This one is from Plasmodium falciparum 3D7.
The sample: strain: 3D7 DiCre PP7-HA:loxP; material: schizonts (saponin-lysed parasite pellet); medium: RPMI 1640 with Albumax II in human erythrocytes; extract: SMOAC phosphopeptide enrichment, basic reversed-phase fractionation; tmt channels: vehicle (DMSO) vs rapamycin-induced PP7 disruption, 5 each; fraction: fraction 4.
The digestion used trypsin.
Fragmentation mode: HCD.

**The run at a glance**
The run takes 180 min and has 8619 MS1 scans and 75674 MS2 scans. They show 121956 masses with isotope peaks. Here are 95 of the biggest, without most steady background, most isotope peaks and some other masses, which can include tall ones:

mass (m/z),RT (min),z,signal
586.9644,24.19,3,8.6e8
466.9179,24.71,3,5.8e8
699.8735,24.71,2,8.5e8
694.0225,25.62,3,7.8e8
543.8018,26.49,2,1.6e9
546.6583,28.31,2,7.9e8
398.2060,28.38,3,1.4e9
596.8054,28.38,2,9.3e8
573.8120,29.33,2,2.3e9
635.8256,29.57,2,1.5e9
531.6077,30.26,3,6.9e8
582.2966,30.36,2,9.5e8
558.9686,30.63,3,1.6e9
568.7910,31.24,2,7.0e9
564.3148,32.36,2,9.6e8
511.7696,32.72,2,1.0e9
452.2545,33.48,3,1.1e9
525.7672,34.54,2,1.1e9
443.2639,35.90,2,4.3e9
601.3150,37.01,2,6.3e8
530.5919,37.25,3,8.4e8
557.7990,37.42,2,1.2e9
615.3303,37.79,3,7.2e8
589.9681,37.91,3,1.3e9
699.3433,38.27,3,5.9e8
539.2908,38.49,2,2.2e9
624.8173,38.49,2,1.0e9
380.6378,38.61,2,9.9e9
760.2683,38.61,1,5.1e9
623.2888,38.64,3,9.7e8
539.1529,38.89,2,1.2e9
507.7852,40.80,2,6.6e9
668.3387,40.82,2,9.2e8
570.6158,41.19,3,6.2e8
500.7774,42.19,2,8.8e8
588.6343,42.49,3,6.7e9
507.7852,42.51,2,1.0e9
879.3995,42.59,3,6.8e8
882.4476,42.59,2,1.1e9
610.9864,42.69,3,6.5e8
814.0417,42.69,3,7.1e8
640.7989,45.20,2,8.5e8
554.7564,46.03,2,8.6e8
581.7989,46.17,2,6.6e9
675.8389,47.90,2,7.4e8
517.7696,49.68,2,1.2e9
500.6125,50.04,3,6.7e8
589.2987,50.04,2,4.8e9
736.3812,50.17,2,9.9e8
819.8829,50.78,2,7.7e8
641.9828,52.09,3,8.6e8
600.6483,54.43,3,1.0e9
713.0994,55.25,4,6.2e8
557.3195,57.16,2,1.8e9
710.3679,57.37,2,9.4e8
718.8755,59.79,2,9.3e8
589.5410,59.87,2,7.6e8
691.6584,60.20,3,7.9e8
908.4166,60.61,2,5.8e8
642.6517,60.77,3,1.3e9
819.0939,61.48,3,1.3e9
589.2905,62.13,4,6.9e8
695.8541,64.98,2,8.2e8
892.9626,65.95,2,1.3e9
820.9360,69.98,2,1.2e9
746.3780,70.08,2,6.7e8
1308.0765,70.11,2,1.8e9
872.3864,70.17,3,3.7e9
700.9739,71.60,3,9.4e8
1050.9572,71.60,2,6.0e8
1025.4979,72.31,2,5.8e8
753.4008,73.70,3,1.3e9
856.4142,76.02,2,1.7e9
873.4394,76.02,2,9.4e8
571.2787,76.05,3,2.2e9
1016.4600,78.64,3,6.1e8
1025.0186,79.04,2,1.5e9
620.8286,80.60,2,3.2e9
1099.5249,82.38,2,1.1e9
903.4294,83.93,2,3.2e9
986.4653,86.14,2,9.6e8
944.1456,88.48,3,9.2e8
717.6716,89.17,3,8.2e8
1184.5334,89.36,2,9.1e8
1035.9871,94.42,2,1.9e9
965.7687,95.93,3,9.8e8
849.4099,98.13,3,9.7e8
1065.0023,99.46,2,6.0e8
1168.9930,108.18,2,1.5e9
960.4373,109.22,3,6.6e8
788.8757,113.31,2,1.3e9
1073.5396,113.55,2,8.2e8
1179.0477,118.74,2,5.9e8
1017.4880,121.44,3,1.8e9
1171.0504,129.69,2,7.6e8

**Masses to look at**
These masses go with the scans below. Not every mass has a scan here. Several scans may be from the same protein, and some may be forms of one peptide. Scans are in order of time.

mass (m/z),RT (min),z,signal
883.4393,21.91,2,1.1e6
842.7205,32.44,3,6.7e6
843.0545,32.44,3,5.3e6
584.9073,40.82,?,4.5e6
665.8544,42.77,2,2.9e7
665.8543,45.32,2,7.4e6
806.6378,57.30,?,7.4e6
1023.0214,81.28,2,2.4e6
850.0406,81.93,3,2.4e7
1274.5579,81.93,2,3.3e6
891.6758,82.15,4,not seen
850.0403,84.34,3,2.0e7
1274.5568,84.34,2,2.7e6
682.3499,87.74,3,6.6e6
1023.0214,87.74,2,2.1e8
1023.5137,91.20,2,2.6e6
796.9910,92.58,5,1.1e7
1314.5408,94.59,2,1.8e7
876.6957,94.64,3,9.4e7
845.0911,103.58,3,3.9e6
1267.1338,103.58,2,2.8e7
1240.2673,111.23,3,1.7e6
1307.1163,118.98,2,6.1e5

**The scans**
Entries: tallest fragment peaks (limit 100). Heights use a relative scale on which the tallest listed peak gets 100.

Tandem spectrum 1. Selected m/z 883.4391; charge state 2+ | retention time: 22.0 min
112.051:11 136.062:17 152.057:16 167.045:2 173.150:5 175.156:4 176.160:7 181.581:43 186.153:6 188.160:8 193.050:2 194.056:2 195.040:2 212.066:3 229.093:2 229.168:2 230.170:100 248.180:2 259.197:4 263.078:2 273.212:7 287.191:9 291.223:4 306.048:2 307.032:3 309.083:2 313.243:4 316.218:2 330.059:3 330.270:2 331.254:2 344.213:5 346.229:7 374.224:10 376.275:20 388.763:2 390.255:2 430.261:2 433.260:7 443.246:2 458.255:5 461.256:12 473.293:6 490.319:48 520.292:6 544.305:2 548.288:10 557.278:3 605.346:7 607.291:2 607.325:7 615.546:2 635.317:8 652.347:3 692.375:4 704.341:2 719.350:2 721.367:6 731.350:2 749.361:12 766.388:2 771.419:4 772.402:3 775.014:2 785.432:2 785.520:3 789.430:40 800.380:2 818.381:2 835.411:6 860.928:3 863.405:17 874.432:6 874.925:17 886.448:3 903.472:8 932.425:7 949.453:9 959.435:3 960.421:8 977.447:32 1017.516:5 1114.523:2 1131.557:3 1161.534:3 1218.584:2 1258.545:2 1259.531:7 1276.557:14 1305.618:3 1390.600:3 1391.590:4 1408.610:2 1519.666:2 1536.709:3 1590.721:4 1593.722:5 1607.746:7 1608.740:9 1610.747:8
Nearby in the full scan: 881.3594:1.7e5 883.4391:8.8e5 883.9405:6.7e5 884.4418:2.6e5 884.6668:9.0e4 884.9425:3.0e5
Ions assigned: {"whole tag": 230.170, "y2": 490.319, "y5": 789.430, "b8": 977.447, "y1": 376.275, "precursor-NH3 2+": 874.925, "b7": 863.405, "b11": 1276.557, "b3": 461.256, "b6": 749.361, "b4": 548.288, "b2": 374.224, "b1": 287.191, "a8": 949.453, "b5": 635.317, "y6": 903.472, "b8-NH3": 960.421, "y3": 605.346, "a5": 607.325, "a3": 433.260, "b11-NH3": 1259.531, "a2": 346.229, "y2-NH3": 473.293, "precursor-H2O 2+": 874.432, "a4": 520.292, "a7": 835.411, "a6": 721.367, "y7": 1017.516, "y4": 692.375, "a1": 259.197, "y5-H2O": 771.419, "y6-NH3": 886.448, "y8-H2O 2+": 557.278, "b8-H2O": 959.435, "b10": 1161.534, "y10": 1305.618, "y5-NH3": 772.402, "y8": 1131.557, "b12": 1390.600, "y9": 1218.584, "b6-H2O": 731.350, "y8-NH3": 1114.523, "int. NN": 229.093, "b11-H2O": 1258.545, "b3-H2O": 443.246}
Peptide call: (tmt)-GSSSSNNNPSDNK(tmt)
Match probability: 99%
Source protein: Uncharacterized protein (PF3D7_1121100, Q8IIF6)

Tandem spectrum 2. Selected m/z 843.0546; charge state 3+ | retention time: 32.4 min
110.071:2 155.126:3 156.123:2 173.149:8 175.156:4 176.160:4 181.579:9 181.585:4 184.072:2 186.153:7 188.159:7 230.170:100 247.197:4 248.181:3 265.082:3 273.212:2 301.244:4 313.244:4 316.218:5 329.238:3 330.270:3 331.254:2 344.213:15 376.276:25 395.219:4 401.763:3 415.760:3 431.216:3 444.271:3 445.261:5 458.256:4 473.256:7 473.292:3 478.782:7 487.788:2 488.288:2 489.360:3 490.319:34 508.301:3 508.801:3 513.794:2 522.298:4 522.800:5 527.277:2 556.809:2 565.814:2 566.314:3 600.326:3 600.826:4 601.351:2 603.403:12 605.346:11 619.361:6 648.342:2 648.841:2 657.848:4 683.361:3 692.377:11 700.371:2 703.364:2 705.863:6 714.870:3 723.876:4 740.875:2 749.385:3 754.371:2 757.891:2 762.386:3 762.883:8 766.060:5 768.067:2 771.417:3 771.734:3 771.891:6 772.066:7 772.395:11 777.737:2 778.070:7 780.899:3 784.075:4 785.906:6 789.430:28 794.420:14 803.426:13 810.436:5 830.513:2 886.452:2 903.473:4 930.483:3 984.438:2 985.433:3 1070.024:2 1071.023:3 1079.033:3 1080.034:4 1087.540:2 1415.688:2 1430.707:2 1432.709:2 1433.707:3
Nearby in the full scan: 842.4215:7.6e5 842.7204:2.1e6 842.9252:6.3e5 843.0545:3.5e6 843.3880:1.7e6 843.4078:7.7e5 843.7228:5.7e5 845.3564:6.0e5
Ions assigned: {"whole tag": 230.170, "y2": 490.319, "y5": 789.430, "y1": 376.276, "b1": 344.213, "y3": 605.346, "y4": 692.377, "b2": 473.256, "b5-H3PO4 2+": 478.782, "a1": 316.218, "b6-H3PO4 2+ 13C": 522.800, "a2": 445.261, "y6": 903.473, "b6-H3PO4 2+": 522.298, "y5 2+": 395.219, "b4 2+": 444.271, "y2-NH3": 473.292, "y5-H2O": 771.417, "b7-H3PO4 2+ 13C": 566.314, "b3 2+": 415.760, "y6-NH3": 886.452, "b3": 830.513, "b7-H3PO4 2+": 565.814}
Peptide call: (tmt)-NEK(tmt)GS(ph)SSS(ph)NNNPSDNK(tmt) with an M+1 precursor
Match probability: 50%
Competing matches: (tmt)-NEK(tmt)GSS(ph)SS(ph)NNNPSDNK(tmt) with an M+1 precursor 25%; (tmt)-NEK(tmt)GS(ph)SS(ph)SNNNPSDNK(tmt) with an M+1 precursor 10%
Same sequence; the site is what is uncertain.
Source protein: Uncharacterized protein (PF3D7_1121100, Q8IIF6)

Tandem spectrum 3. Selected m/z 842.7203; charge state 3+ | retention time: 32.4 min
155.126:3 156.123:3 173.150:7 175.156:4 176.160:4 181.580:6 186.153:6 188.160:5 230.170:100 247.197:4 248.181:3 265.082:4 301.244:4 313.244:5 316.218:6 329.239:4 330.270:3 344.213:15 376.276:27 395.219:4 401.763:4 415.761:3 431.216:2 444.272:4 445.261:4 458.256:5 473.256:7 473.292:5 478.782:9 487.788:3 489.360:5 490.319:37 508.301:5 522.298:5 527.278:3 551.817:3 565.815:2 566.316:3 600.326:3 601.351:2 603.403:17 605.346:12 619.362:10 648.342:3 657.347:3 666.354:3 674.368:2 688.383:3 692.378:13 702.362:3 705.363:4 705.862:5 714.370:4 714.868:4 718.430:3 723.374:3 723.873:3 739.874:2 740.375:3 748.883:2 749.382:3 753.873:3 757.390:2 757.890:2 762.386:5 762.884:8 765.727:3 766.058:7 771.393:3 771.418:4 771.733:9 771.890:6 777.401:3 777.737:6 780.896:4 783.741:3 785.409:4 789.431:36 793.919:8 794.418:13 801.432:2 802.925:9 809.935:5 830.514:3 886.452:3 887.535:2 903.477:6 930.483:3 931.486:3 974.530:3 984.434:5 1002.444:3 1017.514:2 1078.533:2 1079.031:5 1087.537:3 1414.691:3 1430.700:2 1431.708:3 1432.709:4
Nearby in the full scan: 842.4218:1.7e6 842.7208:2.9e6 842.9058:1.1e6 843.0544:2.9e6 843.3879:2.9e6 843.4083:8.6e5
Compared with scan 1, this peptide measures about 760.28 Da heavier. Recurring here: that scan's y1, y2, y3, y4, y5, y6 and y7.
Ions assigned: {"whole tag": 230.170, "y2": 490.319, "y5": 789.431, "y1": 376.276, "b1": 344.213, "y4": 692.378, "y3": 605.346, "b5-H3PO4 2+": 478.782, "b2": 473.256, "y6": 903.477, "a1": 316.218, "b6-H3PO4 2+": 522.298, "y2-NH3": 473.292, "a2": 445.261, "y5 2+": 395.219, "b4 2+": 444.272, "y5-H2O": 771.418, "b3": 830.514, "y6-NH3": 886.452, "b3 2+": 415.761, "b7-H3PO4 2+ 13C": 566.316, "y4-H2O": 674.368, "b7-H3PO4 2+": 565.815, "y7": 1017.514, "b4": 887.535}
Peptide call: (tmt)-NEK(tmt)GS(ph)SSS(ph)NNNPSDNK(tmt)
Match probability: 55%
Competing matches: (tmt)-NEK(tmt)GSS(ph)SS(ph)NNNPSDNK(tmt) 25%; (tmt)-NEK(tmt)GS(ph)SS(ph)SNNNPSDNK(tmt) 10%
Same sequence; the site is what is uncertain.
Source protein: Uncharacterized protein (PF3D7_1121100, Q8IIF6)

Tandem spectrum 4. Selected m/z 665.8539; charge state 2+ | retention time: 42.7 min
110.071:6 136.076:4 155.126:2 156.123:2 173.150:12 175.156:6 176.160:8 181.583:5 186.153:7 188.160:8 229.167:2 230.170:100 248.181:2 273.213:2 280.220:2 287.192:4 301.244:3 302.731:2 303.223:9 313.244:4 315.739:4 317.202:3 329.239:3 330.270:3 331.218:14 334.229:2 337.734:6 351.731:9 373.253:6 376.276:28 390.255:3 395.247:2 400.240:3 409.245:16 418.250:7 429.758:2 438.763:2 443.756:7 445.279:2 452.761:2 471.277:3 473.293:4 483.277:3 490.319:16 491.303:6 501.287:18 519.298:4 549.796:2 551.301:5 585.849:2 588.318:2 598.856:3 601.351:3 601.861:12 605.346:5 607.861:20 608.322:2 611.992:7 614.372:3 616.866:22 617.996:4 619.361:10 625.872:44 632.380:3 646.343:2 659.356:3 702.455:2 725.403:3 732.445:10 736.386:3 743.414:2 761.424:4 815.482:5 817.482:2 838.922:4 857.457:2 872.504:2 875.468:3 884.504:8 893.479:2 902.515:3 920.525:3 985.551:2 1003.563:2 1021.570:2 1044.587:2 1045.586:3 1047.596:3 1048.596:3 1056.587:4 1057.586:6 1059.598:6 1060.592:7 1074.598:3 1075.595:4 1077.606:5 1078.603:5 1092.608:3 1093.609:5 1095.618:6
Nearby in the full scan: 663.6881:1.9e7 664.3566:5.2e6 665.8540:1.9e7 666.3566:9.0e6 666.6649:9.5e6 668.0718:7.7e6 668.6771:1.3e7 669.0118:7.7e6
Ions assigned: {"whole tag": 230.170, "y1": 376.276, "precursor-H3PO4 2+": 616.866, "b3-H3PO4": 501.287, "y2": 490.319, "b1": 331.218, "y4": 732.445, "y3": 619.361, "a1": 303.223, "b2": 418.250, "y5-H3PO4": 815.482, "y2-NH3": 473.293, "a2": 390.255, "b4-H3PO4": 614.372, "b2-H2O": 400.240, "y3-H2O": 601.351, "y6-H3PO4": 902.515, "b6-H3PO4": 857.457, "b5-H3PO4": 743.414}
Peptide call: (tmt)-TST(ph)LENK(tmt)
Match probability: 98%
Source protein: Uncharacterized protein (PF3D7_1121100, Q8IIF6)

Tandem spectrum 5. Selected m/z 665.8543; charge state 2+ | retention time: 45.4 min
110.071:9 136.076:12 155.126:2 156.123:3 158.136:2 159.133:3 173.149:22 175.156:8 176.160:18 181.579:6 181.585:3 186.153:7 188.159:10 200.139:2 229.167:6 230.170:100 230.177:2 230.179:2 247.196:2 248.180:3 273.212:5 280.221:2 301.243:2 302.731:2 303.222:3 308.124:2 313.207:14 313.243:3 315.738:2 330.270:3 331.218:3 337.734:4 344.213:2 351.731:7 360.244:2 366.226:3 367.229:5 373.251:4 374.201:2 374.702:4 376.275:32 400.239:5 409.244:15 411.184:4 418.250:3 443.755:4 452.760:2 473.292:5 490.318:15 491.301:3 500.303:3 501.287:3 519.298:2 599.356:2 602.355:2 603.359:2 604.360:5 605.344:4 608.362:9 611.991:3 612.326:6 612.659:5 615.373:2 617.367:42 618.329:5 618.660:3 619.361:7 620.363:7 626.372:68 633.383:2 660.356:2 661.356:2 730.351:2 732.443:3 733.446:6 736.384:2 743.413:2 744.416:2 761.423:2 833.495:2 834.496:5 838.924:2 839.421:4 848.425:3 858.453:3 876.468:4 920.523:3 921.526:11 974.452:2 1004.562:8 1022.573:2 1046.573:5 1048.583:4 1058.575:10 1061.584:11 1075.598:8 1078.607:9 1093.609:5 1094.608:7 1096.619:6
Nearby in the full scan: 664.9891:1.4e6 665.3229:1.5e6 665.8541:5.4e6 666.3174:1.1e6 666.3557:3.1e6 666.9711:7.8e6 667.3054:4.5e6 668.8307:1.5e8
The same precursor as scan 4, but 3 min later. A modification may sit on another residue here, which would move the fragments between the two sites. Recurring here: scan 4's y1, y2, y3 and y4.
Ions assigned: {"whole tag": 230.170, "y1": 376.275, "y2": 490.318, "y3": 619.361, "b2-H3PO4": 400.239, "y2-NH3": 473.292, "b1": 411.184, "y4": 732.443, "y6": 920.523, "b3-H3PO4": 501.287, "y5": 833.495, "b5-H3PO4": 743.413}
Peptide call: (tmt)-T(ph)STLENK(tmt)
Match probability: 85%
Competing matches: other 15%
Source protein: Uncharacterized protein (PF3D7_1121100, Q8IIF6)

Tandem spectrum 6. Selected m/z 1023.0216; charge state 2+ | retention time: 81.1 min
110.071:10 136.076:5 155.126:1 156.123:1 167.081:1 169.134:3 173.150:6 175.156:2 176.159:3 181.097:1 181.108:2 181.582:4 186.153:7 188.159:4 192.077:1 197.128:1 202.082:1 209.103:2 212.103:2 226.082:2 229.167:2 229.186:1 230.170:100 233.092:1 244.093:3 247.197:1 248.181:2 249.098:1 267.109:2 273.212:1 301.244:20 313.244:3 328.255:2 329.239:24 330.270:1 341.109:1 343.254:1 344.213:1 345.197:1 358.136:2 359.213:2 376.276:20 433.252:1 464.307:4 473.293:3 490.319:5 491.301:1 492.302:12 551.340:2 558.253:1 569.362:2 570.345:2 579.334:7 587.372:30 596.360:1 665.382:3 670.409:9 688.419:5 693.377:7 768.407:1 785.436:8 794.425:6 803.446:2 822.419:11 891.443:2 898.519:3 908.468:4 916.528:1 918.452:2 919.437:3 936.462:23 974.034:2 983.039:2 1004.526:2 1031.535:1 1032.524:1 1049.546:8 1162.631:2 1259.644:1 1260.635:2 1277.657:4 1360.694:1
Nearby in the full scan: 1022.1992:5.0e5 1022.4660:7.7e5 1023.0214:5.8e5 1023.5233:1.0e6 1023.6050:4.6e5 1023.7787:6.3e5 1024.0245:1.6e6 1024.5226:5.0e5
Ions assigned: {"whole tag": 230.170, "y3": 587.372, "b1": 329.239, "b6": 936.462, "a1": 301.244, "y1": 376.276, "b2": 492.302, "b5": 822.419, "y4-H3PO4": 670.409, "y5-H3PO4": 785.436, "b7": 1049.546, "b4": 693.377, "b3": 579.334, "a5": 794.425, "y2": 490.319, "imm. Y": 136.076, "b9": 1277.657, "a6": 908.468, "a2": 464.307, "int. NE": 244.093, "a4": 665.382, "y2-NH3": 473.293, "b6-NH3": 919.437, "y6-H3PO4": 898.519, "b8": 1162.631, "a3": 551.340, "b9-NH3": 1260.635, "int. PN": 212.103, "int. NE-H2O": 226.082, "b6-H2O": 918.452, "precursor-H3PO4 2+": 974.034, "y3-NH3": 570.345, "int. NEN": 358.136, "y3-H2O": 569.362, "b10-H3PO4": 1360.694, "int. SN": 202.082, "b7-H2O": 1031.535, "b9-H2O": 1259.644, "b7-NH3": 1032.524}
Peptide call: (tmt)-VYSNENIIDT(ph)PNK(tmt)
Match probability: 99%
Source protein: Uncharacterized protein (PF3D7_1121100, Q8IIF6)

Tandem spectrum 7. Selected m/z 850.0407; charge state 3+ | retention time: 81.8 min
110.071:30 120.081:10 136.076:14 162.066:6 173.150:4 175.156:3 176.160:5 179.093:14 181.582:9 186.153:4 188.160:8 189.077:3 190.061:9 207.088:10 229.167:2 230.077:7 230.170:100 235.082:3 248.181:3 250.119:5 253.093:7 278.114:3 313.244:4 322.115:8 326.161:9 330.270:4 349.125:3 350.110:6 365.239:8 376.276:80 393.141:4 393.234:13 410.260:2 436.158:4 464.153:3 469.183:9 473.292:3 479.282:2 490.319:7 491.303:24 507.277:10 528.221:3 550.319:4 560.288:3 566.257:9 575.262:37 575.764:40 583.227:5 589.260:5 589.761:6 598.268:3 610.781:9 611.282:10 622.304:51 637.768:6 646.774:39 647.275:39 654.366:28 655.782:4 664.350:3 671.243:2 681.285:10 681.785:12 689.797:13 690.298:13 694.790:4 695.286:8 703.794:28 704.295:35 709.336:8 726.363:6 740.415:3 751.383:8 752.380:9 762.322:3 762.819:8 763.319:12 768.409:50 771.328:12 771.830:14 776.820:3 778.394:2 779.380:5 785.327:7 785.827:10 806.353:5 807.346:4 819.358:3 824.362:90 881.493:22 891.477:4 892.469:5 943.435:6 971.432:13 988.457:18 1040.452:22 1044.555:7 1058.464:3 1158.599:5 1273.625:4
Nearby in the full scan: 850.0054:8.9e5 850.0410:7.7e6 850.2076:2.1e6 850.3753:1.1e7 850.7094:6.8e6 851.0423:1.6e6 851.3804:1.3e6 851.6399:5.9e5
Ions assigned: {"whole tag": 230.170, "b5": 824.362, "y1": 376.276, "b3": 622.304, "y4": 768.409, "b9-H3PO4 2+ 13C": 647.275, "b9-H3PO4 2+": 646.774, "b10-H3PO4 2+ 13C": 704.295, "imm. H": 110.071, "y3": 654.366, "b10-H3PO4 2+": 703.794, "y2": 491.303, "b7-H3PO4": 1040.452, "y5": 881.493, "imm. Y": 136.076, "b1": 393.234, "b6": 971.432, "b11-H3PO4 2+ 13C": 785.827, "y14 3+": 681.285, "b2": 507.277, "imm. F": 120.081, "b4": 709.336, "y4-NH3": 751.383, "a1": 365.239, "y6": 1044.555, "int. HD": 253.093, "b11-H3PO4 2+": 785.327, "int. ND": 230.077, "a6": 943.435, "b8-H3PO4 2+ 13C": 589.761, "y7": 1158.599, "b5-H2O": 806.353, "b8-H3PO4 2+": 589.260, "int. NY-CO": 250.119, "int. DNY": 393.141, "y8": 1273.625, "y2-H2O": 473.292, "int. NY": 278.114, "a2": 479.282}
Peptide call: (tmt)-YNDSDFS(ph)HDNYINYDK(tmt)
Match probability: 99%
Source protein: Uncharacterized protein (PF3D7_1121100, Q8IIF6)

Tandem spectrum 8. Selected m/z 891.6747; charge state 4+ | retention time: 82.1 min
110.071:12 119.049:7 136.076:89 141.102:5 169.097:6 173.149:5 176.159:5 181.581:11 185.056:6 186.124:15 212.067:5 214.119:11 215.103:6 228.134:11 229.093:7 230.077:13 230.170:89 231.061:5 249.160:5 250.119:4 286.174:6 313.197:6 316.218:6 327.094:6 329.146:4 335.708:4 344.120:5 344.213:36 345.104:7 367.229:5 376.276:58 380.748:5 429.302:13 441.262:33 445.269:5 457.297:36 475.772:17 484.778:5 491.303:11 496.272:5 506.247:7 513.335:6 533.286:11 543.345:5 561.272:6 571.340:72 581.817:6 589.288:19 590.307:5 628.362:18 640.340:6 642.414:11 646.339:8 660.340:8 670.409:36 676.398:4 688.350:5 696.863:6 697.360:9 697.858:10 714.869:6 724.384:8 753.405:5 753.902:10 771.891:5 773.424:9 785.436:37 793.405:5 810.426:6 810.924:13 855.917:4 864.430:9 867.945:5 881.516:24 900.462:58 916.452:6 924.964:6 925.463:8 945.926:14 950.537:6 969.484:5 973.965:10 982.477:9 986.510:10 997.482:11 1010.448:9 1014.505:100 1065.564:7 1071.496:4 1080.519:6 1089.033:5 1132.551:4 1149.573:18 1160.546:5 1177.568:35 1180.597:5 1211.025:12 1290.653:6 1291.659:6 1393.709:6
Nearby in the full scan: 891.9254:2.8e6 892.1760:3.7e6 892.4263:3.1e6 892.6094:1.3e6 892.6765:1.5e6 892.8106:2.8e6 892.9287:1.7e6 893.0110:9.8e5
Ions assigned: {"b7": 1014.505, "imm. Y": 136.076, "whole tag": 230.170, "b3": 571.340, "y1": 376.276, "b6": 900.462, "b5": 785.436, "b1": 344.213, "b2": 457.297, "b4": 670.409, "b8": 1177.568, "y5 2+": 441.262, "y5": 881.516, "a8": 1149.573, "y3": 628.362, "y6-H3PO4 2+": 475.772, "int. NV-CO": 186.124, "int. DN": 230.077, "a2": 429.302, "imm. H": 110.071, "int. NV": 214.119, "y7-H3PO4 2+": 533.286, "b7-NH3": 997.482, "y2": 491.303, "int. IN": 228.134, "a4": 642.414, "a7": 986.510, "y10-H3PO4 2+ 13C2": 697.858, "y10-H3PO4 2+ 13C": 697.360, "int. DDN": 345.104, "y7-H3PO4": 1065.564, "int. NN": 229.093, "int. PRHD": 506.247, "y10-H3PO4 2+": 696.863, "b9 13C": 1291.659, "a1": 316.218, "y12-H3PO4 2+": 810.426, "int. VD": 215.103, "b9": 1290.653, "y6-H3PO4": 950.537, "b8-NH3": 1160.546, "int. DD": 231.061, "a3": 543.345, "y11-H3PO4 2+": 753.405, "int. DNN": 344.120, "y8-H3PO4 2+": 590.307, "int. NVD": 329.146, "y16-H2O 2+": 1071.496}
Peptide call: (tmt)-NINVDDNYINVDNNNINVNDS(ph)PRHDK(tmt)
Match probability: 99%
Source protein: Uncharacterized protein (PF3D7_1121100, Q8IIF6)

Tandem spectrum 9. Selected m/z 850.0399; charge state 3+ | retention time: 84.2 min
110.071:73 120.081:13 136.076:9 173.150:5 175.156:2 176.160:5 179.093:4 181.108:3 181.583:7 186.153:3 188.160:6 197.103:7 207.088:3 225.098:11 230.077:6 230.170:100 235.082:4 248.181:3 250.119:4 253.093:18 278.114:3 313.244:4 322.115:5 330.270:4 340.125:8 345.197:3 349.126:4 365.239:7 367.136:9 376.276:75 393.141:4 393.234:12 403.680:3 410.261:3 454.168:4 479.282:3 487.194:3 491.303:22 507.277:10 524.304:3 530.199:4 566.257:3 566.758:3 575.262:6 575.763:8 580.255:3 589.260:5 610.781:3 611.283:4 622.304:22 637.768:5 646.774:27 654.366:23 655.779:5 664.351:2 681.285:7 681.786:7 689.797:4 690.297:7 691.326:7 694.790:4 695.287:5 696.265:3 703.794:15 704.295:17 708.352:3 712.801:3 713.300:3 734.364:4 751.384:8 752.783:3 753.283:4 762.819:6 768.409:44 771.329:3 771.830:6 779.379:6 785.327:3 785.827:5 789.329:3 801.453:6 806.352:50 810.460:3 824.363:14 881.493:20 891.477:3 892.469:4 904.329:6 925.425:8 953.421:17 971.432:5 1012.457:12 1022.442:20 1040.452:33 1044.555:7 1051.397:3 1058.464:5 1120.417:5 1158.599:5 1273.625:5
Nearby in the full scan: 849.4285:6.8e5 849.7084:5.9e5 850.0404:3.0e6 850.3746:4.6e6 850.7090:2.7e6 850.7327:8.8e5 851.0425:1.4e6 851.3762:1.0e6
The same precursor as scan 7, but 2 min later. A modification may sit on another residue here, which would move the fragments between the two sites. Shared peaks include that scan's y2, y3, y4, y5, y6, y7, y8 and y14 3+.
Ions assigned: {"whole tag": 230.170, "y1": 376.276, "imm. H": 110.071, "b5-H3PO4": 806.352, "y4": 768.409, "b7-H3PO4": 1040.452, "b9-H3PO4 2+": 646.774, "y3": 654.366, "y2": 491.303, "b3": 622.304, "y5": 881.493, "int. HD": 253.093, "b10-H3PO4 2+ 13C": 704.295, "b6-H3PO4": 953.421, "b10-H3PO4 2+": 703.794, "imm. F": 120.081, "b1": 393.234, "int. SH": 225.098, "b2": 507.277, "imm. Y": 136.076, "int. HDN": 367.136, "int. SHD": 340.125, "y4-NH3": 751.384, "y14 3+": 681.285, "b4-H3PO4": 691.326, "int. SH-CO": 197.103, "y6": 1044.555, "a1": 365.239, "b5": 904.329, "int. ND": 230.077, "b7-H2O": 1120.417, "int. SHD-H2O": 322.115, "y7": 1158.599, "b8-H3PO4 2+": 589.260, "y8": 1273.625, "b11-H3PO4 2+ 13C": 785.827, "int. HDNY": 530.199, "int. NY-CO": 250.119, "b10 2+ 13C": 753.283, "int. SHDN": 454.168, "int. DNY": 393.141, "int. DFSH": 487.194, "b11-H3PO4 2+": 785.327, "b10 2+": 752.783, "int. SH-H2O": 207.088, "int. NY": 278.114, "a2": 479.282, "b6": 1051.397}
Peptide call: (tmt)-YNDS(ph)DFSHDNYINYDK(tmt)
Match probability: 99%
Source protein: Uncharacterized protein (PF3D7_1121100, Q8IIF6)

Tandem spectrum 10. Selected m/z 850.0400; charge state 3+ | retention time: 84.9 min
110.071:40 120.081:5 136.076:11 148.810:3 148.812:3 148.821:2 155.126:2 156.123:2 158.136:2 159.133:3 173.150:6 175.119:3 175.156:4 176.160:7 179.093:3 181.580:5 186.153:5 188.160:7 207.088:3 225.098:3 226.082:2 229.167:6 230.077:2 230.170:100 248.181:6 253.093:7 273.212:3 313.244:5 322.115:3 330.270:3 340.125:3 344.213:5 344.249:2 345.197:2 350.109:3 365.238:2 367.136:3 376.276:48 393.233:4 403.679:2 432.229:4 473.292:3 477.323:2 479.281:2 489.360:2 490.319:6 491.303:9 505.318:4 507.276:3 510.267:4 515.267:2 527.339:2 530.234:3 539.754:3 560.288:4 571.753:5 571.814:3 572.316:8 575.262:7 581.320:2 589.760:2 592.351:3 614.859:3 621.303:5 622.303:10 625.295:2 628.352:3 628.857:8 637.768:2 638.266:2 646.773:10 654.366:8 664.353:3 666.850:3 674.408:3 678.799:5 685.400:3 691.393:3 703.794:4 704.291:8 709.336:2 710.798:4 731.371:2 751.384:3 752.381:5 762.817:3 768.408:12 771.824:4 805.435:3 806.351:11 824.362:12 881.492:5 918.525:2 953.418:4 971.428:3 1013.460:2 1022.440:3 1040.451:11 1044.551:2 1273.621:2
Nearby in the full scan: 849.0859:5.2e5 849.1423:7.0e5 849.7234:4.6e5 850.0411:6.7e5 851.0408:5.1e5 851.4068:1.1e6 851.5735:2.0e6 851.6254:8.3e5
The same precursor as scan 9. A modification may sit on another residue here, which would move the fragments between the two sites. The peaks in common include scan 9's b3, y1, y2, y3, y4, y5, y6 and y8.
Ions assigned: {"whole tag": 230.170, "y1": 376.276, "imm. H": 110.071, "y4": 768.408, "b5": 824.362, "b5-H2O": 806.351, "imm. Y": 136.076, "b7-H3PO4": 1040.451, "b3": 622.303, "b9-H3PO4 2+": 646.773, "y2": 491.303, "y3": 654.366, "y5": 881.492, "imm. F": 120.081, "b6-H2O": 953.418, "b10-H3PO4 2+": 703.794, "b1": 393.233, "y2-H2O": 473.292, "b6": 971.428, "int. HDN": 367.136, "y4-NH3": 751.384, "b2": 507.276, "y6": 1044.551, "a1": 365.238, "y8": 1273.621, "b4": 709.336, "a2": 479.281}
Peptide call: (tmt)-YNDSDFS(ph)HDNYINYDK(tmt)
Match probability: 95%
Source protein: Uncharacterized protein (PF3D7_1121100, Q8IIF6)

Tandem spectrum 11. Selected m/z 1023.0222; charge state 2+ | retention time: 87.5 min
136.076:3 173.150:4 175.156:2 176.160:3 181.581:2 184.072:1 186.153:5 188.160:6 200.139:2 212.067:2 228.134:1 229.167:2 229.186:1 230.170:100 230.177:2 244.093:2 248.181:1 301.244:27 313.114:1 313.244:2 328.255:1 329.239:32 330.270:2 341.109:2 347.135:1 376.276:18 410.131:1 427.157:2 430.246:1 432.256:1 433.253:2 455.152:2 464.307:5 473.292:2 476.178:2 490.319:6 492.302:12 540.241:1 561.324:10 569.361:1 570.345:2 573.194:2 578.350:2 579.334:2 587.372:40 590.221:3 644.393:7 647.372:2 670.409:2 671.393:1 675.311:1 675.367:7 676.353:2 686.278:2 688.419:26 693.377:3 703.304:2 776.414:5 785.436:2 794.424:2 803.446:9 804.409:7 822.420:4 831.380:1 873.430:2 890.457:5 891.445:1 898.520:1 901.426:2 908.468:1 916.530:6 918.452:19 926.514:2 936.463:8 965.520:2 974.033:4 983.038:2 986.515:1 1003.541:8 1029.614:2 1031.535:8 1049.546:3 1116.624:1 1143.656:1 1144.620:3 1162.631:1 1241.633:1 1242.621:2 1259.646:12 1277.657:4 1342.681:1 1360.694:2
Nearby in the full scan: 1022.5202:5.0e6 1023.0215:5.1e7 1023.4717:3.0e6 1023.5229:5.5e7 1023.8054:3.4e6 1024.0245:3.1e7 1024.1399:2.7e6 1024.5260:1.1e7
Same precursor as scan 6, but 6 min later. A modification may sit on another residue here, which would move the fragments between the two sites. The peaks in common include scan 6's b1, b2, y1, y2 and y3.
Ions assigned: {"whole tag": 230.170, "y3": 587.372, "b1": 329.239, "a1": 301.244, "y4": 688.419, "b6-H3PO4": 918.452, "y1": 376.276, "b9-H3PO4": 1259.646, "b2": 492.302, "b3-H3PO4": 561.324, "y5": 803.446, "b7-H3PO4": 1031.535, "b4-H3PO4": 675.367, "b5-H3PO4": 804.409, "y6": 916.530, "y2": 490.319, "a2": 464.307, "precursor-H3PO4 2+": 974.033, "imm. Y": 136.076, "b8-H3PO4": 1144.620, "y2-NH3": 473.292, "int. NE": 244.093, "y4-H2O": 670.409, "y5-H2O": 785.436, "y7": 1029.614, "b10-H3PO4": 1360.694, "y3-NH3": 570.345, "int. NI-CO": 200.139, "y8": 1143.656, "int. NI": 228.134, "y3-H2O": 569.361, "y6-H2O": 898.520, "y4-NH3": 671.393}
Peptide call: (tmt)-VYS(ph)NENIIDTPNK(tmt)
Match probability: 99%
Source protein: Uncharacterized protein (PF3D7_1121100, Q8IIF6)

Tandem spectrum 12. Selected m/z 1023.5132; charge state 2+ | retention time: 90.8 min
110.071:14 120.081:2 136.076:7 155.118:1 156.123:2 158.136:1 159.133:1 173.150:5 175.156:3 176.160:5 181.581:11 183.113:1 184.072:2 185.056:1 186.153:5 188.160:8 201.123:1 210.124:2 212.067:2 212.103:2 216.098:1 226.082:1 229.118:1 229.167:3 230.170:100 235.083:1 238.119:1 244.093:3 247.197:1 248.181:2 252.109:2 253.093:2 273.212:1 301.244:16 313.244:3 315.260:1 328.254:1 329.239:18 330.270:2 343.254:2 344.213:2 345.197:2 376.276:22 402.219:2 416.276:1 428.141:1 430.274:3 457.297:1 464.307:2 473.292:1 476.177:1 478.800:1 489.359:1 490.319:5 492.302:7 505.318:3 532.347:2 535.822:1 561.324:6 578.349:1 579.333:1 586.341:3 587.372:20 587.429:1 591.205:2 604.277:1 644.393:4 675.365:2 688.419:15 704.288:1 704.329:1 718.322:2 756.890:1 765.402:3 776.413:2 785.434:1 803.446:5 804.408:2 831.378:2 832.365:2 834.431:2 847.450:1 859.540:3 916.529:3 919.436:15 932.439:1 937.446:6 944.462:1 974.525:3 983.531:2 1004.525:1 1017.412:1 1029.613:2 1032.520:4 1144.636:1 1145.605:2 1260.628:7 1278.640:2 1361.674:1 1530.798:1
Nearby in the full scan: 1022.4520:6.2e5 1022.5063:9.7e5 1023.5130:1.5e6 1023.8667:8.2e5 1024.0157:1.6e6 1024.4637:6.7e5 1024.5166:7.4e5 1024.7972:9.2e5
Against scan 11, the neutral mass is about 0.98 Da heavier. Recurring here: that scan's b2, y1, y2, y3, y4, y5, y6 and y7. Shifted by that mass: that scan's y8 to 1144.636.
Ions assigned: {"whole tag": 230.170, "y1": 376.276, "y3": 587.372, "b1": 329.239, "a1": 301.244, "b6-H3PO4": 919.436, "y4": 688.419, "b2": 492.302, "b9-H3PO4": 1260.628, "imm. Y": 136.076, "b3-H3PO4": 561.324, "y2": 490.319, "y5": 803.446, "b7-H3PO4": 1032.520, "y6": 916.529, "precursor-H3PO4 2+": 974.525, "a2": 464.307, "b4-H3PO4": 675.365, "b8-H3PO4": 1145.605, "y7": 1029.613, "b5-H3PO4": 804.408, "y8": 1144.636, "y2-NH3": 473.292, "b10-H3PO4": 1361.674, "b6": 1017.412, "y5-H2O": 785.434}
Peptide call: (tmt)-VYS(ph)NEN(deam)IIDTPNK(tmt)
Match probability: 90%
Source protein: Uncharacterized protein (PF3D7_1121100, Q8IIF6)

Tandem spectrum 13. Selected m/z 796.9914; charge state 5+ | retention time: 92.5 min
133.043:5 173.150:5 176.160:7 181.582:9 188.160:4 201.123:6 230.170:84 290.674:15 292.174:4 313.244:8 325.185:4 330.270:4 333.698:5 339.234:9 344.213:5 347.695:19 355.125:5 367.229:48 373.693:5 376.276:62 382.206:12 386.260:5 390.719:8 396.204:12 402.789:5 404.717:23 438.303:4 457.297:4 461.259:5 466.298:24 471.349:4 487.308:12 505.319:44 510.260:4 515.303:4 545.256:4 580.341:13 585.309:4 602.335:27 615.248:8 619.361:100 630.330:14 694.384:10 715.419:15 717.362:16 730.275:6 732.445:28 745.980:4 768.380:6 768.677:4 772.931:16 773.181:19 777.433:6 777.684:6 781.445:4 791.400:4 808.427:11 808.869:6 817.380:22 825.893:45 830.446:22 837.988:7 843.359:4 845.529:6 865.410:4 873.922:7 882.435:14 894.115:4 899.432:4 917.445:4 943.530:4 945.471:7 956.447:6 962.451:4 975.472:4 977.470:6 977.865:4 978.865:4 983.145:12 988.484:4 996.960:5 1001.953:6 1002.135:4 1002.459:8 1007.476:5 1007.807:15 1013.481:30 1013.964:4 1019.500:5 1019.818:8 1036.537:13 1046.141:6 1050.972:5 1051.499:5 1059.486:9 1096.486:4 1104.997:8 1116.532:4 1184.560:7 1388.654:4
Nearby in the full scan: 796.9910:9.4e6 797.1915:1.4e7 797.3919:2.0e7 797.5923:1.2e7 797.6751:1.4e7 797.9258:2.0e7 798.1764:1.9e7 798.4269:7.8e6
Ions assigned: {"y3": 619.361, "whole tag": 230.170, "y1": 376.276, "b1": 367.229, "b12 2+": 825.893, "y2": 505.319, "y4": 732.445, "y3-NH3": 602.335, "b2": 466.298, "b5 2+": 404.717, "b12-NH3 2+": 817.380, "b4 2+": 347.695, "y9-NH3 2+": 772.931, "int. K(tmt)EDD": 717.362, "y4-NH3": 715.419, "b3 2+": 290.674, "b13 2+": 882.435, "b3": 580.341, "b7": 1036.537, "b5-NH3 2+": 396.204, "y2-H2O": 487.308, "b5": 808.427, "b4": 694.384, "a1": 339.234, "b17-H3PO4 2+": 1104.997, "b13-NH3 2+": 873.922, "y10 2+": 837.988, "b11 2+": 768.380, "b22 3+": 1046.141, "y5": 845.529, "b15-H3PO4 2+": 996.960, "b6 2+": 461.259, "imm. C(cam)": 133.043, "b7-NH3 2+": 510.260, "y9 2+": 781.445, "b14 2+": 962.451, "a2": 438.303, "b5-NH3": 791.400, "int. LK(tmt)": 471.349, "y6-NH3": 943.530}
Peptide call: (tmt)-HVNNNLDNNRDDIC(cam)S(ph)TDLK(tmt)EDDILNEK(tmt)
Match probability: 90%
Competing matches: (tmt)-HVNNNLDNNRDDIC(cam)ST(ph)DLK(tmt)EDDILNEK(tmt) 5%
Same sequence; the site is what is uncertain.
Source protein: Uncharacterized protein (PF3D7_1121100, Q8IIF6)

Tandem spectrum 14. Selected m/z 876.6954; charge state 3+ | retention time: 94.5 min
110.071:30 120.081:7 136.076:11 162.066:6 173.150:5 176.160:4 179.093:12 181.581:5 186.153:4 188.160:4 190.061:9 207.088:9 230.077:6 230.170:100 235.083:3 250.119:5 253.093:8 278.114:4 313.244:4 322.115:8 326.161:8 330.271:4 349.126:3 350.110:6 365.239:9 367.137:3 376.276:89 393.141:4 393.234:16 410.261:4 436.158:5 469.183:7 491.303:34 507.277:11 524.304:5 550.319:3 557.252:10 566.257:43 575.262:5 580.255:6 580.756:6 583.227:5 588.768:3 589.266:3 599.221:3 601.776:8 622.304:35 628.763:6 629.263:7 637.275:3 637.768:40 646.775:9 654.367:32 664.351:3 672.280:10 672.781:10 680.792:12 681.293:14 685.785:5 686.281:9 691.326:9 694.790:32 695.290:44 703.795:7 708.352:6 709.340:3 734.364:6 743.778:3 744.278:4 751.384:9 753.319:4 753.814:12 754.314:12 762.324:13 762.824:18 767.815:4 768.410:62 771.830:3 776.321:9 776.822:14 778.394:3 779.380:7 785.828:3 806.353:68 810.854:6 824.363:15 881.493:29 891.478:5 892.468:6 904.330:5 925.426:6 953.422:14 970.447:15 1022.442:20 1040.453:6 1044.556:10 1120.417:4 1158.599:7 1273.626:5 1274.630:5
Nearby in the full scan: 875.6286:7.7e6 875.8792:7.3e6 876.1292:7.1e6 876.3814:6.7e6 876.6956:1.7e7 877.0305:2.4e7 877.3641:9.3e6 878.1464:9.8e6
Relative to scan 7, this peptide measures about 79.96 Da heavier. The peaks in common include scan 7's y1, y2, y3, y4, y5, y6, y7 and y8. Shifted by that mass: scan 7's b5 to 904.330.
Ions assigned: {"whole tag": 230.170, "y1": 376.276, "b5-H3PO4": 806.353, "y4": 768.410, "b3": 622.304, "y2": 491.303, "y3": 654.367, "imm. H": 110.071, "y5": 881.493, "b1": 393.234, "b6-H3PO4": 953.422, "b2": 507.277, "imm. Y": 136.076, "y6": 1044.556, "y4-NH3": 751.384, "b4-H3PO4": 691.326, "a1": 365.239, "imm. F": 120.081, "y7": 1158.599, "b5": 904.330, "y8 13C": 1274.630, "y8": 1273.626, "b7-H3PO4": 1120.417, "b10-H3PO4 2+ 13C": 744.278, "int. DNY": 393.141, "b10-H3PO4 2+": 743.778, "int. HDN": 367.137}
Peptide call: (tmt)-YNDS(ph)DFS(ph)HDNYINYDK(tmt)
Match probability: 95%
Source protein: Uncharacterized protein (PF3D7_1121100, Q8IIF6)

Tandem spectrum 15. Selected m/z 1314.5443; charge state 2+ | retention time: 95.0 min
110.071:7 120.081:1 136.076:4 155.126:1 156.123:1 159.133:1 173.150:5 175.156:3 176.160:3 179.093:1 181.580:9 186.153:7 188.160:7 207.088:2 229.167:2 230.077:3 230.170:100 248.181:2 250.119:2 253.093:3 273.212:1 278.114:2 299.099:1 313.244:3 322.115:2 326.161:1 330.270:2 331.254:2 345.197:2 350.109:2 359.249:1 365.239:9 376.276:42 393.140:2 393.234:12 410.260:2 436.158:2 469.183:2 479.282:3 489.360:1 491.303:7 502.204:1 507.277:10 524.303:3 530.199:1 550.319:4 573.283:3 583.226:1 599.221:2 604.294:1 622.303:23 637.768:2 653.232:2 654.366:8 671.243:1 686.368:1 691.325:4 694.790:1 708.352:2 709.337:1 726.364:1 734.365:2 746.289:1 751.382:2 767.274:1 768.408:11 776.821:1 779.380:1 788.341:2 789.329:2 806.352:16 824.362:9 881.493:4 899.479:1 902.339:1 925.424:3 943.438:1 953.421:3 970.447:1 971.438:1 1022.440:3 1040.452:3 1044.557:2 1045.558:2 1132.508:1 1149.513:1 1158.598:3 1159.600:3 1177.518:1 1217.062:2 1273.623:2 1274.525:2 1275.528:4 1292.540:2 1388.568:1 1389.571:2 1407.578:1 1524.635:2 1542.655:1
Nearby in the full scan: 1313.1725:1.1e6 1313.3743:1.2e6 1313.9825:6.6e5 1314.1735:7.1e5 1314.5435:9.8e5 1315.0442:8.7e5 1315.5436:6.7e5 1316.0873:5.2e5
The same neutral mass as scan 14, in a different charge state. A modification may sit on another residue here, which would move the fragments between the two sites. The peaks in common include that scan's b1, b2, b3, y1, y2, y3, y4 and y5.
Ions assigned: {"whole tag": 230.170, "y1": 376.276, "b3": 622.303, "b5-H2O": 806.352, "b1": 393.234, "y4": 768.408, "b2": 507.277, "a1": 365.239, "b5": 824.362, "y3": 654.366, "y2": 491.303, "imm. H": 110.071, "y5": 881.493, "imm. Y": 136.076, "b4-H2O": 691.325, "int. ND": 230.077, "a2": 479.282, "b6-H2O": 953.421, "b7-H3PO4": 1040.452, "int. HD": 253.093, "y4-NH3": 751.382, "int. NY-CO": 250.119, "int. NY": 278.114, "b9-H3PO4": 1292.540, "int. NYD": 393.140, "b6": 971.438, "b4": 709.337, "b3-H2O": 604.294, "y1-NH3": 359.249, "b8-H3PO4": 1177.518, "imm. F": 120.081, "a6": 943.438}
Peptide call: (tmt)-YNDSDFS(ph)HDNY(ph)INYDK(tmt)
Match probability: 90%
Competing matches: (tmt)-YNDS(ph)DFS(ph)HDNYINYDK(tmt) 5%
Same sequence; the site is what is uncertain.
Source protein: Uncharacterized protein (PF3D7_1121100, Q8IIF6)

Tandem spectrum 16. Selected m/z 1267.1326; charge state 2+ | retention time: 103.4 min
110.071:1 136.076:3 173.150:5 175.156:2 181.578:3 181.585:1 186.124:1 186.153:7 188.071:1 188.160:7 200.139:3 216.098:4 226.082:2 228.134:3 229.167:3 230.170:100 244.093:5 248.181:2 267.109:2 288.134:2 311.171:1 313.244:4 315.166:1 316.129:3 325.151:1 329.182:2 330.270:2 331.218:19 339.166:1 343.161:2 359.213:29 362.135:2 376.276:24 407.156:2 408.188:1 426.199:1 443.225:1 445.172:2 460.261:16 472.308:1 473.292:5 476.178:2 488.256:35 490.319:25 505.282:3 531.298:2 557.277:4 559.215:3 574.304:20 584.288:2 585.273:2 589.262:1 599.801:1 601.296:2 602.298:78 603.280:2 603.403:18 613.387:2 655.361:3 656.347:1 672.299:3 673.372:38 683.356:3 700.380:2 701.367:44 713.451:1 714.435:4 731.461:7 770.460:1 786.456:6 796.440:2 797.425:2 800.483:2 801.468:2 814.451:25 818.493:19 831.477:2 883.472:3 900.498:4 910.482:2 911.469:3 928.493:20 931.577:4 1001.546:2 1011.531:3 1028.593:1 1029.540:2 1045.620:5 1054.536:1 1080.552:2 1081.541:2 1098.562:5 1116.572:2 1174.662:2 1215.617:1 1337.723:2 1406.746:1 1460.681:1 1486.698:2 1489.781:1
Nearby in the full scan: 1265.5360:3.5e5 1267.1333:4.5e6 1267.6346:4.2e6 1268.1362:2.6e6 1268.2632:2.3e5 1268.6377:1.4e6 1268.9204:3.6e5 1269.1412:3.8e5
Ions assigned: {"whole tag": 230.170, "b3": 602.298, "b4": 701.367, "a4": 673.372, "b2": 488.256, "b1": 359.213, "b5": 814.451, "y2": 490.319, "y1": 376.276, "a3": 574.304, "b6": 928.493, "a1": 331.218, "y5": 818.493, "y3": 603.403, "a2": 460.261, "y4": 731.461, "a5": 786.456, "y2-NH3": 473.292, "y7": 1045.620, "int. EN": 244.093, "b8-H3PO4": 1098.562, "y6": 931.577, "y4-NH3": 714.435, "int. NT": 216.098, "a6": 900.498, "imm. Y": 136.076, "int. LN": 228.134, "b7-H2O": 1011.531, "b4-H2O": 683.356, "b6-NH3": 911.469, "int. LN-CO": 200.139, "y8": 1174.662, "b3-NH3": 585.273, "y5-H2O": 800.483, "y5-NH3": 801.468, "b3-H2O": 584.288, "b6-H2O": 910.482, "b7": 1029.540, "int. YEN": 407.156, "b5-H2O": 796.440, "int. EN-H2O": 226.082, "y9": 1337.723, "int. ENV": 343.161, "int. LNT": 329.182, "b5-NH3": 797.425, "a7": 1001.546, "y4-H2O": 713.451, "int. LNT-H2O": 311.171, "y7-NH3": 1028.593, "int. NIS": 315.166, "int. ENV-H2O": 325.151, "y10-H3PO4": 1406.746, "y2-H2O": 472.308, "int. NISQ": 443.225}
Peptide call: (tmt)-EENVLNTS(ph)YENISQLNK(tmt)
Match probability: 95%
Source protein: Uncharacterized protein (PF3D7_1121100, Q8IIF6)

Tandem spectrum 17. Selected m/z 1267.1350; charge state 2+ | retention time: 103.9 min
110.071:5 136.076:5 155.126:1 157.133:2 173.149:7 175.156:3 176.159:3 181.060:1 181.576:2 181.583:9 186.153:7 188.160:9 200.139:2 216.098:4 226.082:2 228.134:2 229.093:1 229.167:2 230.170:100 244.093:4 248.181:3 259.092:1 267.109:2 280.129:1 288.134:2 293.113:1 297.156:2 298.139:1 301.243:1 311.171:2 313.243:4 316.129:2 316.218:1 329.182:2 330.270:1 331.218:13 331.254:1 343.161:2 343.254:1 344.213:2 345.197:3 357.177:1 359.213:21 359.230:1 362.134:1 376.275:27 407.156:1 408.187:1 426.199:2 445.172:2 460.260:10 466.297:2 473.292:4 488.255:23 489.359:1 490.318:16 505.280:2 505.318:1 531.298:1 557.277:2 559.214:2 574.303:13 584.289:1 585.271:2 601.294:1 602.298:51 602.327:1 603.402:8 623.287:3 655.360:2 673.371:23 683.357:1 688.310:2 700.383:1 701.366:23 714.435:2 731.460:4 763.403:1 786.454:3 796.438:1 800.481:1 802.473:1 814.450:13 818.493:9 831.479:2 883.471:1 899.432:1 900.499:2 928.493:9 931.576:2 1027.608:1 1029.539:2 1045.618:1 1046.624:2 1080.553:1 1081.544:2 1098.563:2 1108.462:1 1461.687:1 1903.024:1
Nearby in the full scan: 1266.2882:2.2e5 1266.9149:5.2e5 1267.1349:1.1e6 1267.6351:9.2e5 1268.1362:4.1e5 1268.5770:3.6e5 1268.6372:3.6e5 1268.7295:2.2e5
The same precursor as scan 16. Recurring here: scan 16's b7, y1, y2, y3, y4, y5, y6 and y7.
Ions assigned: {"whole tag": 230.170, "b3": 602.298, "y1": 376.275, "a4": 673.371, "b4": 701.366, "b2": 488.255, "b1": 359.213, "y2": 490.318, "b5": 814.450, "a3": 574.303, "a1": 331.218, "a2": 460.260, "y5": 818.493, "b6": 928.493, "y3": 603.402, "imm. Y": 136.076, "y4": 731.460, "int. EN": 244.093, "y2-NH3": 473.292, "int. NT": 216.098, "a5": 786.454, "int. EN-H2O": 226.082, "int. LN": 228.134, "y4-NH3": 714.435, "int. LNT-H2O": 311.171, "b8-H3PO4": 1098.563, "b3-NH3": 585.271, "y6": 931.576, "int. LNT": 329.182, "int. LN-CO": 200.139, "int. ENV": 343.161, "b7": 1029.539, "a6": 900.499, "y7 13C": 1046.624, "y7": 1045.618, "y5-H2O": 800.481, "b4-H2O": 683.357, "int. ENI": 357.177, "b3-H2O": 584.289, "int. YE": 293.113, "y7-H2O": 1027.608, "int. YEN": 407.156, "b5-H2O": 796.438}
Peptide call: (tmt)-EENVLNTS(ph)YENISQLNK(tmt)
Match probability: 50%
Competing matches: (tmt)-EENVLNTSY(ph)ENISQLNK(tmt) 45%
Same sequence; the site is what is uncertain.
Source protein: Uncharacterized protein (PF3D7_1121100, Q8IIF6)

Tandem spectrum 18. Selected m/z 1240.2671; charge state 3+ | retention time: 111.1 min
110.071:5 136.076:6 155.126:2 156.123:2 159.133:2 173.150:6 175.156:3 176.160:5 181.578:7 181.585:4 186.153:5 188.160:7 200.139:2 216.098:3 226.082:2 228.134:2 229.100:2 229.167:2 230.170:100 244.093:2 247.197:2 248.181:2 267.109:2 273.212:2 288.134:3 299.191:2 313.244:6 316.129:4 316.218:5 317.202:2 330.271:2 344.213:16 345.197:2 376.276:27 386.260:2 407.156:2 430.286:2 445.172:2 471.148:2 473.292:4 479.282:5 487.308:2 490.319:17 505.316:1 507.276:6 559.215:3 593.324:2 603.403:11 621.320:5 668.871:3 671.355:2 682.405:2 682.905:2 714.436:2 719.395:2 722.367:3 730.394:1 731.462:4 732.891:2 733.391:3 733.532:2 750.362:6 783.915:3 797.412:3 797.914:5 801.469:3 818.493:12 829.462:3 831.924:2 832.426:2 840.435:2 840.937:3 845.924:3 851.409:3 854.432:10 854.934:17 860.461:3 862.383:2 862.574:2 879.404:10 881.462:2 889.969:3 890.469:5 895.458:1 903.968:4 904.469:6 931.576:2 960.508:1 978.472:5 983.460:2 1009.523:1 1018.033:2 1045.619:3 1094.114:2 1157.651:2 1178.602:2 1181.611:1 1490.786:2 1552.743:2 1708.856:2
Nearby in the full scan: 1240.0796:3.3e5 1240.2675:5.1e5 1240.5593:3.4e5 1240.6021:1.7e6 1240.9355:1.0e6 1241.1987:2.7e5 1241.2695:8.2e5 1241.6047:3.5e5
Ions assigned: {"whole tag": 230.170, "y1": 376.276, "y2": 490.319, "b10 2+ 13C": 854.934, "b1": 344.213, "y5": 818.493, "y3": 603.403, "b10 2+": 854.432, "b5": 879.404, "b4": 750.362, "imm. Y": 136.076, "b2": 507.276, "b11 2+ 13C": 904.469, "a1": 316.218, "b3": 621.320, "a2": 479.282, "b6": 978.472, "b9 2+ 13C": 797.914, "y4": 731.462, "b11 2+": 903.968, "y2-NH3": 473.292, "y7": 1045.619, "b10-NH3 2+": 845.924, "b8 2+ 13C": 733.391, "a4": 722.367, "y12-H3PO4 2+": 851.409, "b9 2+": 797.412, "y5-NH3": 801.469, "b8 2+": 732.891, "y6": 931.576, "y4-NH3": 714.436, "a3": 593.324, "b5-NH3": 862.383, "int. YNE": 407.156, "b12 2+": 960.508, "b11-NH3 2+": 895.458, "int. K(tmt)EEN": 730.394}
Peptide call: (tmt)-NYNEEVK(tmt)EENVLNT(ph)S(ph)YENISQLNK(tmt)
Match probability: 40%
Competing matches: (tmt)-NYNEEVK(tmt)EENVLNTS(ph)Y(ph)ENISQLNK(tmt) 30%; (tmt)-NYNEEVK(tmt)EENVLNT(ph)SY(ph)ENISQLNK(tmt) 25%
Same sequence; the site is what is uncertain.
Source protein: Uncharacterized protein (PF3D7_1121100, Q8IIF6)

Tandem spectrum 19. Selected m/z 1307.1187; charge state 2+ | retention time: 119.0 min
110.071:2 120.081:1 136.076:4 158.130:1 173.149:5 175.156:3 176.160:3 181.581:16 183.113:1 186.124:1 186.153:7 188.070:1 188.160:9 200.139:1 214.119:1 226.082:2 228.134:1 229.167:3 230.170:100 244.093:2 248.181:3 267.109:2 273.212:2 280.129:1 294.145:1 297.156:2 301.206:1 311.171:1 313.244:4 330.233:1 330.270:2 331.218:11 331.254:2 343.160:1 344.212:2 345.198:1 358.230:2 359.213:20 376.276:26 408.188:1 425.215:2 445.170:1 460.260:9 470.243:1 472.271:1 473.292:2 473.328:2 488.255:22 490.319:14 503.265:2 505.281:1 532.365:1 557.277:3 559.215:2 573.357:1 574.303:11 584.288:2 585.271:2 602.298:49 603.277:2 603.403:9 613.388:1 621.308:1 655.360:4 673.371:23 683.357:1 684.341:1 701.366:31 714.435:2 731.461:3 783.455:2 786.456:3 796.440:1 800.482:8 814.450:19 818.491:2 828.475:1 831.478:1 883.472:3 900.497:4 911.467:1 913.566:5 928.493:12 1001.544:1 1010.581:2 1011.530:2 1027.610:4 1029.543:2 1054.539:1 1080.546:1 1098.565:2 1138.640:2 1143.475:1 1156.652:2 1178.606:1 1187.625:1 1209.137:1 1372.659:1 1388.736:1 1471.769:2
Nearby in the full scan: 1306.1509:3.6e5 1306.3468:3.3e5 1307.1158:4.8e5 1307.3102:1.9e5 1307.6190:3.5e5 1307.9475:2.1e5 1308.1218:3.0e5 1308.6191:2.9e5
Relative to scan 16, the neutral mass is about 79.97 Da heavier. The peaks in common include scan 16's b4, b5, b6, b7, y1, y2, y3 and y4.
Ions assigned: {"whole tag": 230.170, "b3": 602.298, "b4": 701.366, "y1": 376.276, "a4": 673.371, "b2": 488.255, "b1": 359.213, "b5": 814.450, "y2": 490.319, "b6": 928.493, "a1": 331.218, "a3": 574.303, "y3": 603.403, "a2": 460.260, "y5-H3PO4": 800.482, "y6-H3PO4": 913.566, "y7-H3PO4": 1027.610, "a6": 900.497, "imm. Y": 136.076, "a5": 786.456, "y4": 731.461, "y2-NH3": 473.292, "y4-NH3": 714.435, "int. EN": 244.093, "y8-H3PO4": 1156.652, "b8-H3PO4": 1098.565, "int. EN-H2O": 226.082, "b3-NH3": 585.271, "b3-H2O": 584.288, "b7": 1029.543, "b4-H2O": 683.357, "b6-NH3": 911.467, "int. LN-CO": 200.139, "int. ENV": 343.160, "b4-NH3": 684.341, "int. NV-CO": 186.124, "int. NV": 214.119, "int. LN": 228.134, "b2-H2O": 470.243, "a7": 1001.544, "b5-H2O": 796.440}
Peptide call: (tmt)-EENVLNTS(ph)YENIS(ph)QLNK(tmt)
Match probability: 75%
Competing matches: (tmt)-EENVLNTSY(ph)ENIS(ph)QLNK(tmt) 15%; (tmt)-EENVLNT(ph)SYENIS(ph)QLNK(tmt) 5%
Same sequence; the site is what is uncertain.
Source protein: Uncharacterized protein (PF3D7_1121100, Q8IIF6)

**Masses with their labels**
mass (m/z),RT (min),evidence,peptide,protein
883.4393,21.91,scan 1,(tmt)-GSSSSNNNPSDNK(tmt),Uncharacterized protein (Q8IIF6)
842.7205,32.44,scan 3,(tmt)-NEK(tmt)GS(ph)SSS(ph)NNNPSDNK(tmt) (site uncertain),Uncharacterized protein (Q8IIF6)
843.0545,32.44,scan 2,(tmt)-NEK(tmt)GS(ph)SSS(ph)NNNPSDNK(tmt) with an M+1 precursor (site uncertain),Uncharacterized protein (Q8IIF6)
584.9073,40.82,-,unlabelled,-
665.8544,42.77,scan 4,(tmt)-TST(ph)LENK(tmt),Uncharacterized protein (Q8IIF6)
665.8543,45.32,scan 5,(tmt)-T(ph)STLENK(tmt),Uncharacterized protein (Q8IIF6)
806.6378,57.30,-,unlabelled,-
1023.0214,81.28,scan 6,(tmt)-VYSNENIIDT(ph)PNK(tmt),Uncharacterized protein (Q8IIF6)
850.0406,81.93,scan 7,(tmt)-YNDSDFS(ph)HDNYINYDK(tmt),Uncharacterized protein (Q8IIF6)
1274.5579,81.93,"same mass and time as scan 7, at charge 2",(tmt)-YNDSDFS(ph)HDNYINYDK(tmt),Uncharacterized protein (Q8IIF6)
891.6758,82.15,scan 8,(tmt)-NINVDDNYINVDNNNINVNDS(ph)PRHDK(tmt),Uncharacterized protein (Q8IIF6)
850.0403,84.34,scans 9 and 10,(tmt)-YNDS(ph)DFSHDNYINYDK(tmt),Uncharacterized protein (Q8IIF6)
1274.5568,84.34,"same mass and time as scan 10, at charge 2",(tmt)-YNDSDFS(ph)HDNYINYDK(tmt),Uncharacterized protein (Q8IIF6)
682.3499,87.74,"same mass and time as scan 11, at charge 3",(tmt)-VYS(ph)NENIIDTPNK(tmt),Uncharacterized protein (Q8IIF6)
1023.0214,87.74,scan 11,(tmt)-VYS(ph)NENIIDTPNK(tmt),Uncharacterized protein (Q8IIF6)
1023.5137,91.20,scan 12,(tmt)-VYS(ph)NEN(deam)IIDTPNK(tmt),Uncharacterized protein (Q8IIF6)
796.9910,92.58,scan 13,(tmt)-HVNNNLDNNRDDIC(cam)S(ph)TDLK(tmt)EDDILNEK(tmt) (site uncertain),Uncharacterized protein (Q8IIF6)
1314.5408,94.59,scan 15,(tmt)-YNDSDFS(ph)HDNY(ph)INYDK(tmt) (site uncertain),Uncharacterized protein (Q8IIF6)
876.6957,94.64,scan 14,(tmt)-YNDS(ph)DFS(ph)HDNYINYDK(tmt),Uncharacterized protein (Q8IIF6)
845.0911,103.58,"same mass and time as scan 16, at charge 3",(tmt)-EENVLNTS(ph)YENISQLNK(tmt),Uncharacterized protein (Q8IIF6)
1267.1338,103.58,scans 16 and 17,(tmt)-EENVLNTS(ph)YENISQLNK(tmt),Uncharacterized protein (Q8IIF6)
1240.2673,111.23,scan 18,(tmt)-NYNEEVK(tmt)EENVLNT(ph)S(ph)YENISQLNK(tmt) (site uncertain),Uncharacterized protein (Q8IIF6)
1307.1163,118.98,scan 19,(tmt)-EENVLNTS(ph)YENIS(ph)QLNK(tmt) (site uncertain),Uncharacterized protein (Q8IIF6)

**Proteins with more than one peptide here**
- Scans 1, 2, 3, 4, 5, 6, 7, 8, 9, 10, 11, 12, 13, 14, 15, 16, 17, 18 and 19: 9 peptides of Uncharacterized protein (PF3D7_1121100, Q8IIF6). These scans cover residues 118-133, 177-207, 231-243, 525-566 and 643-669 of its 1544 residues.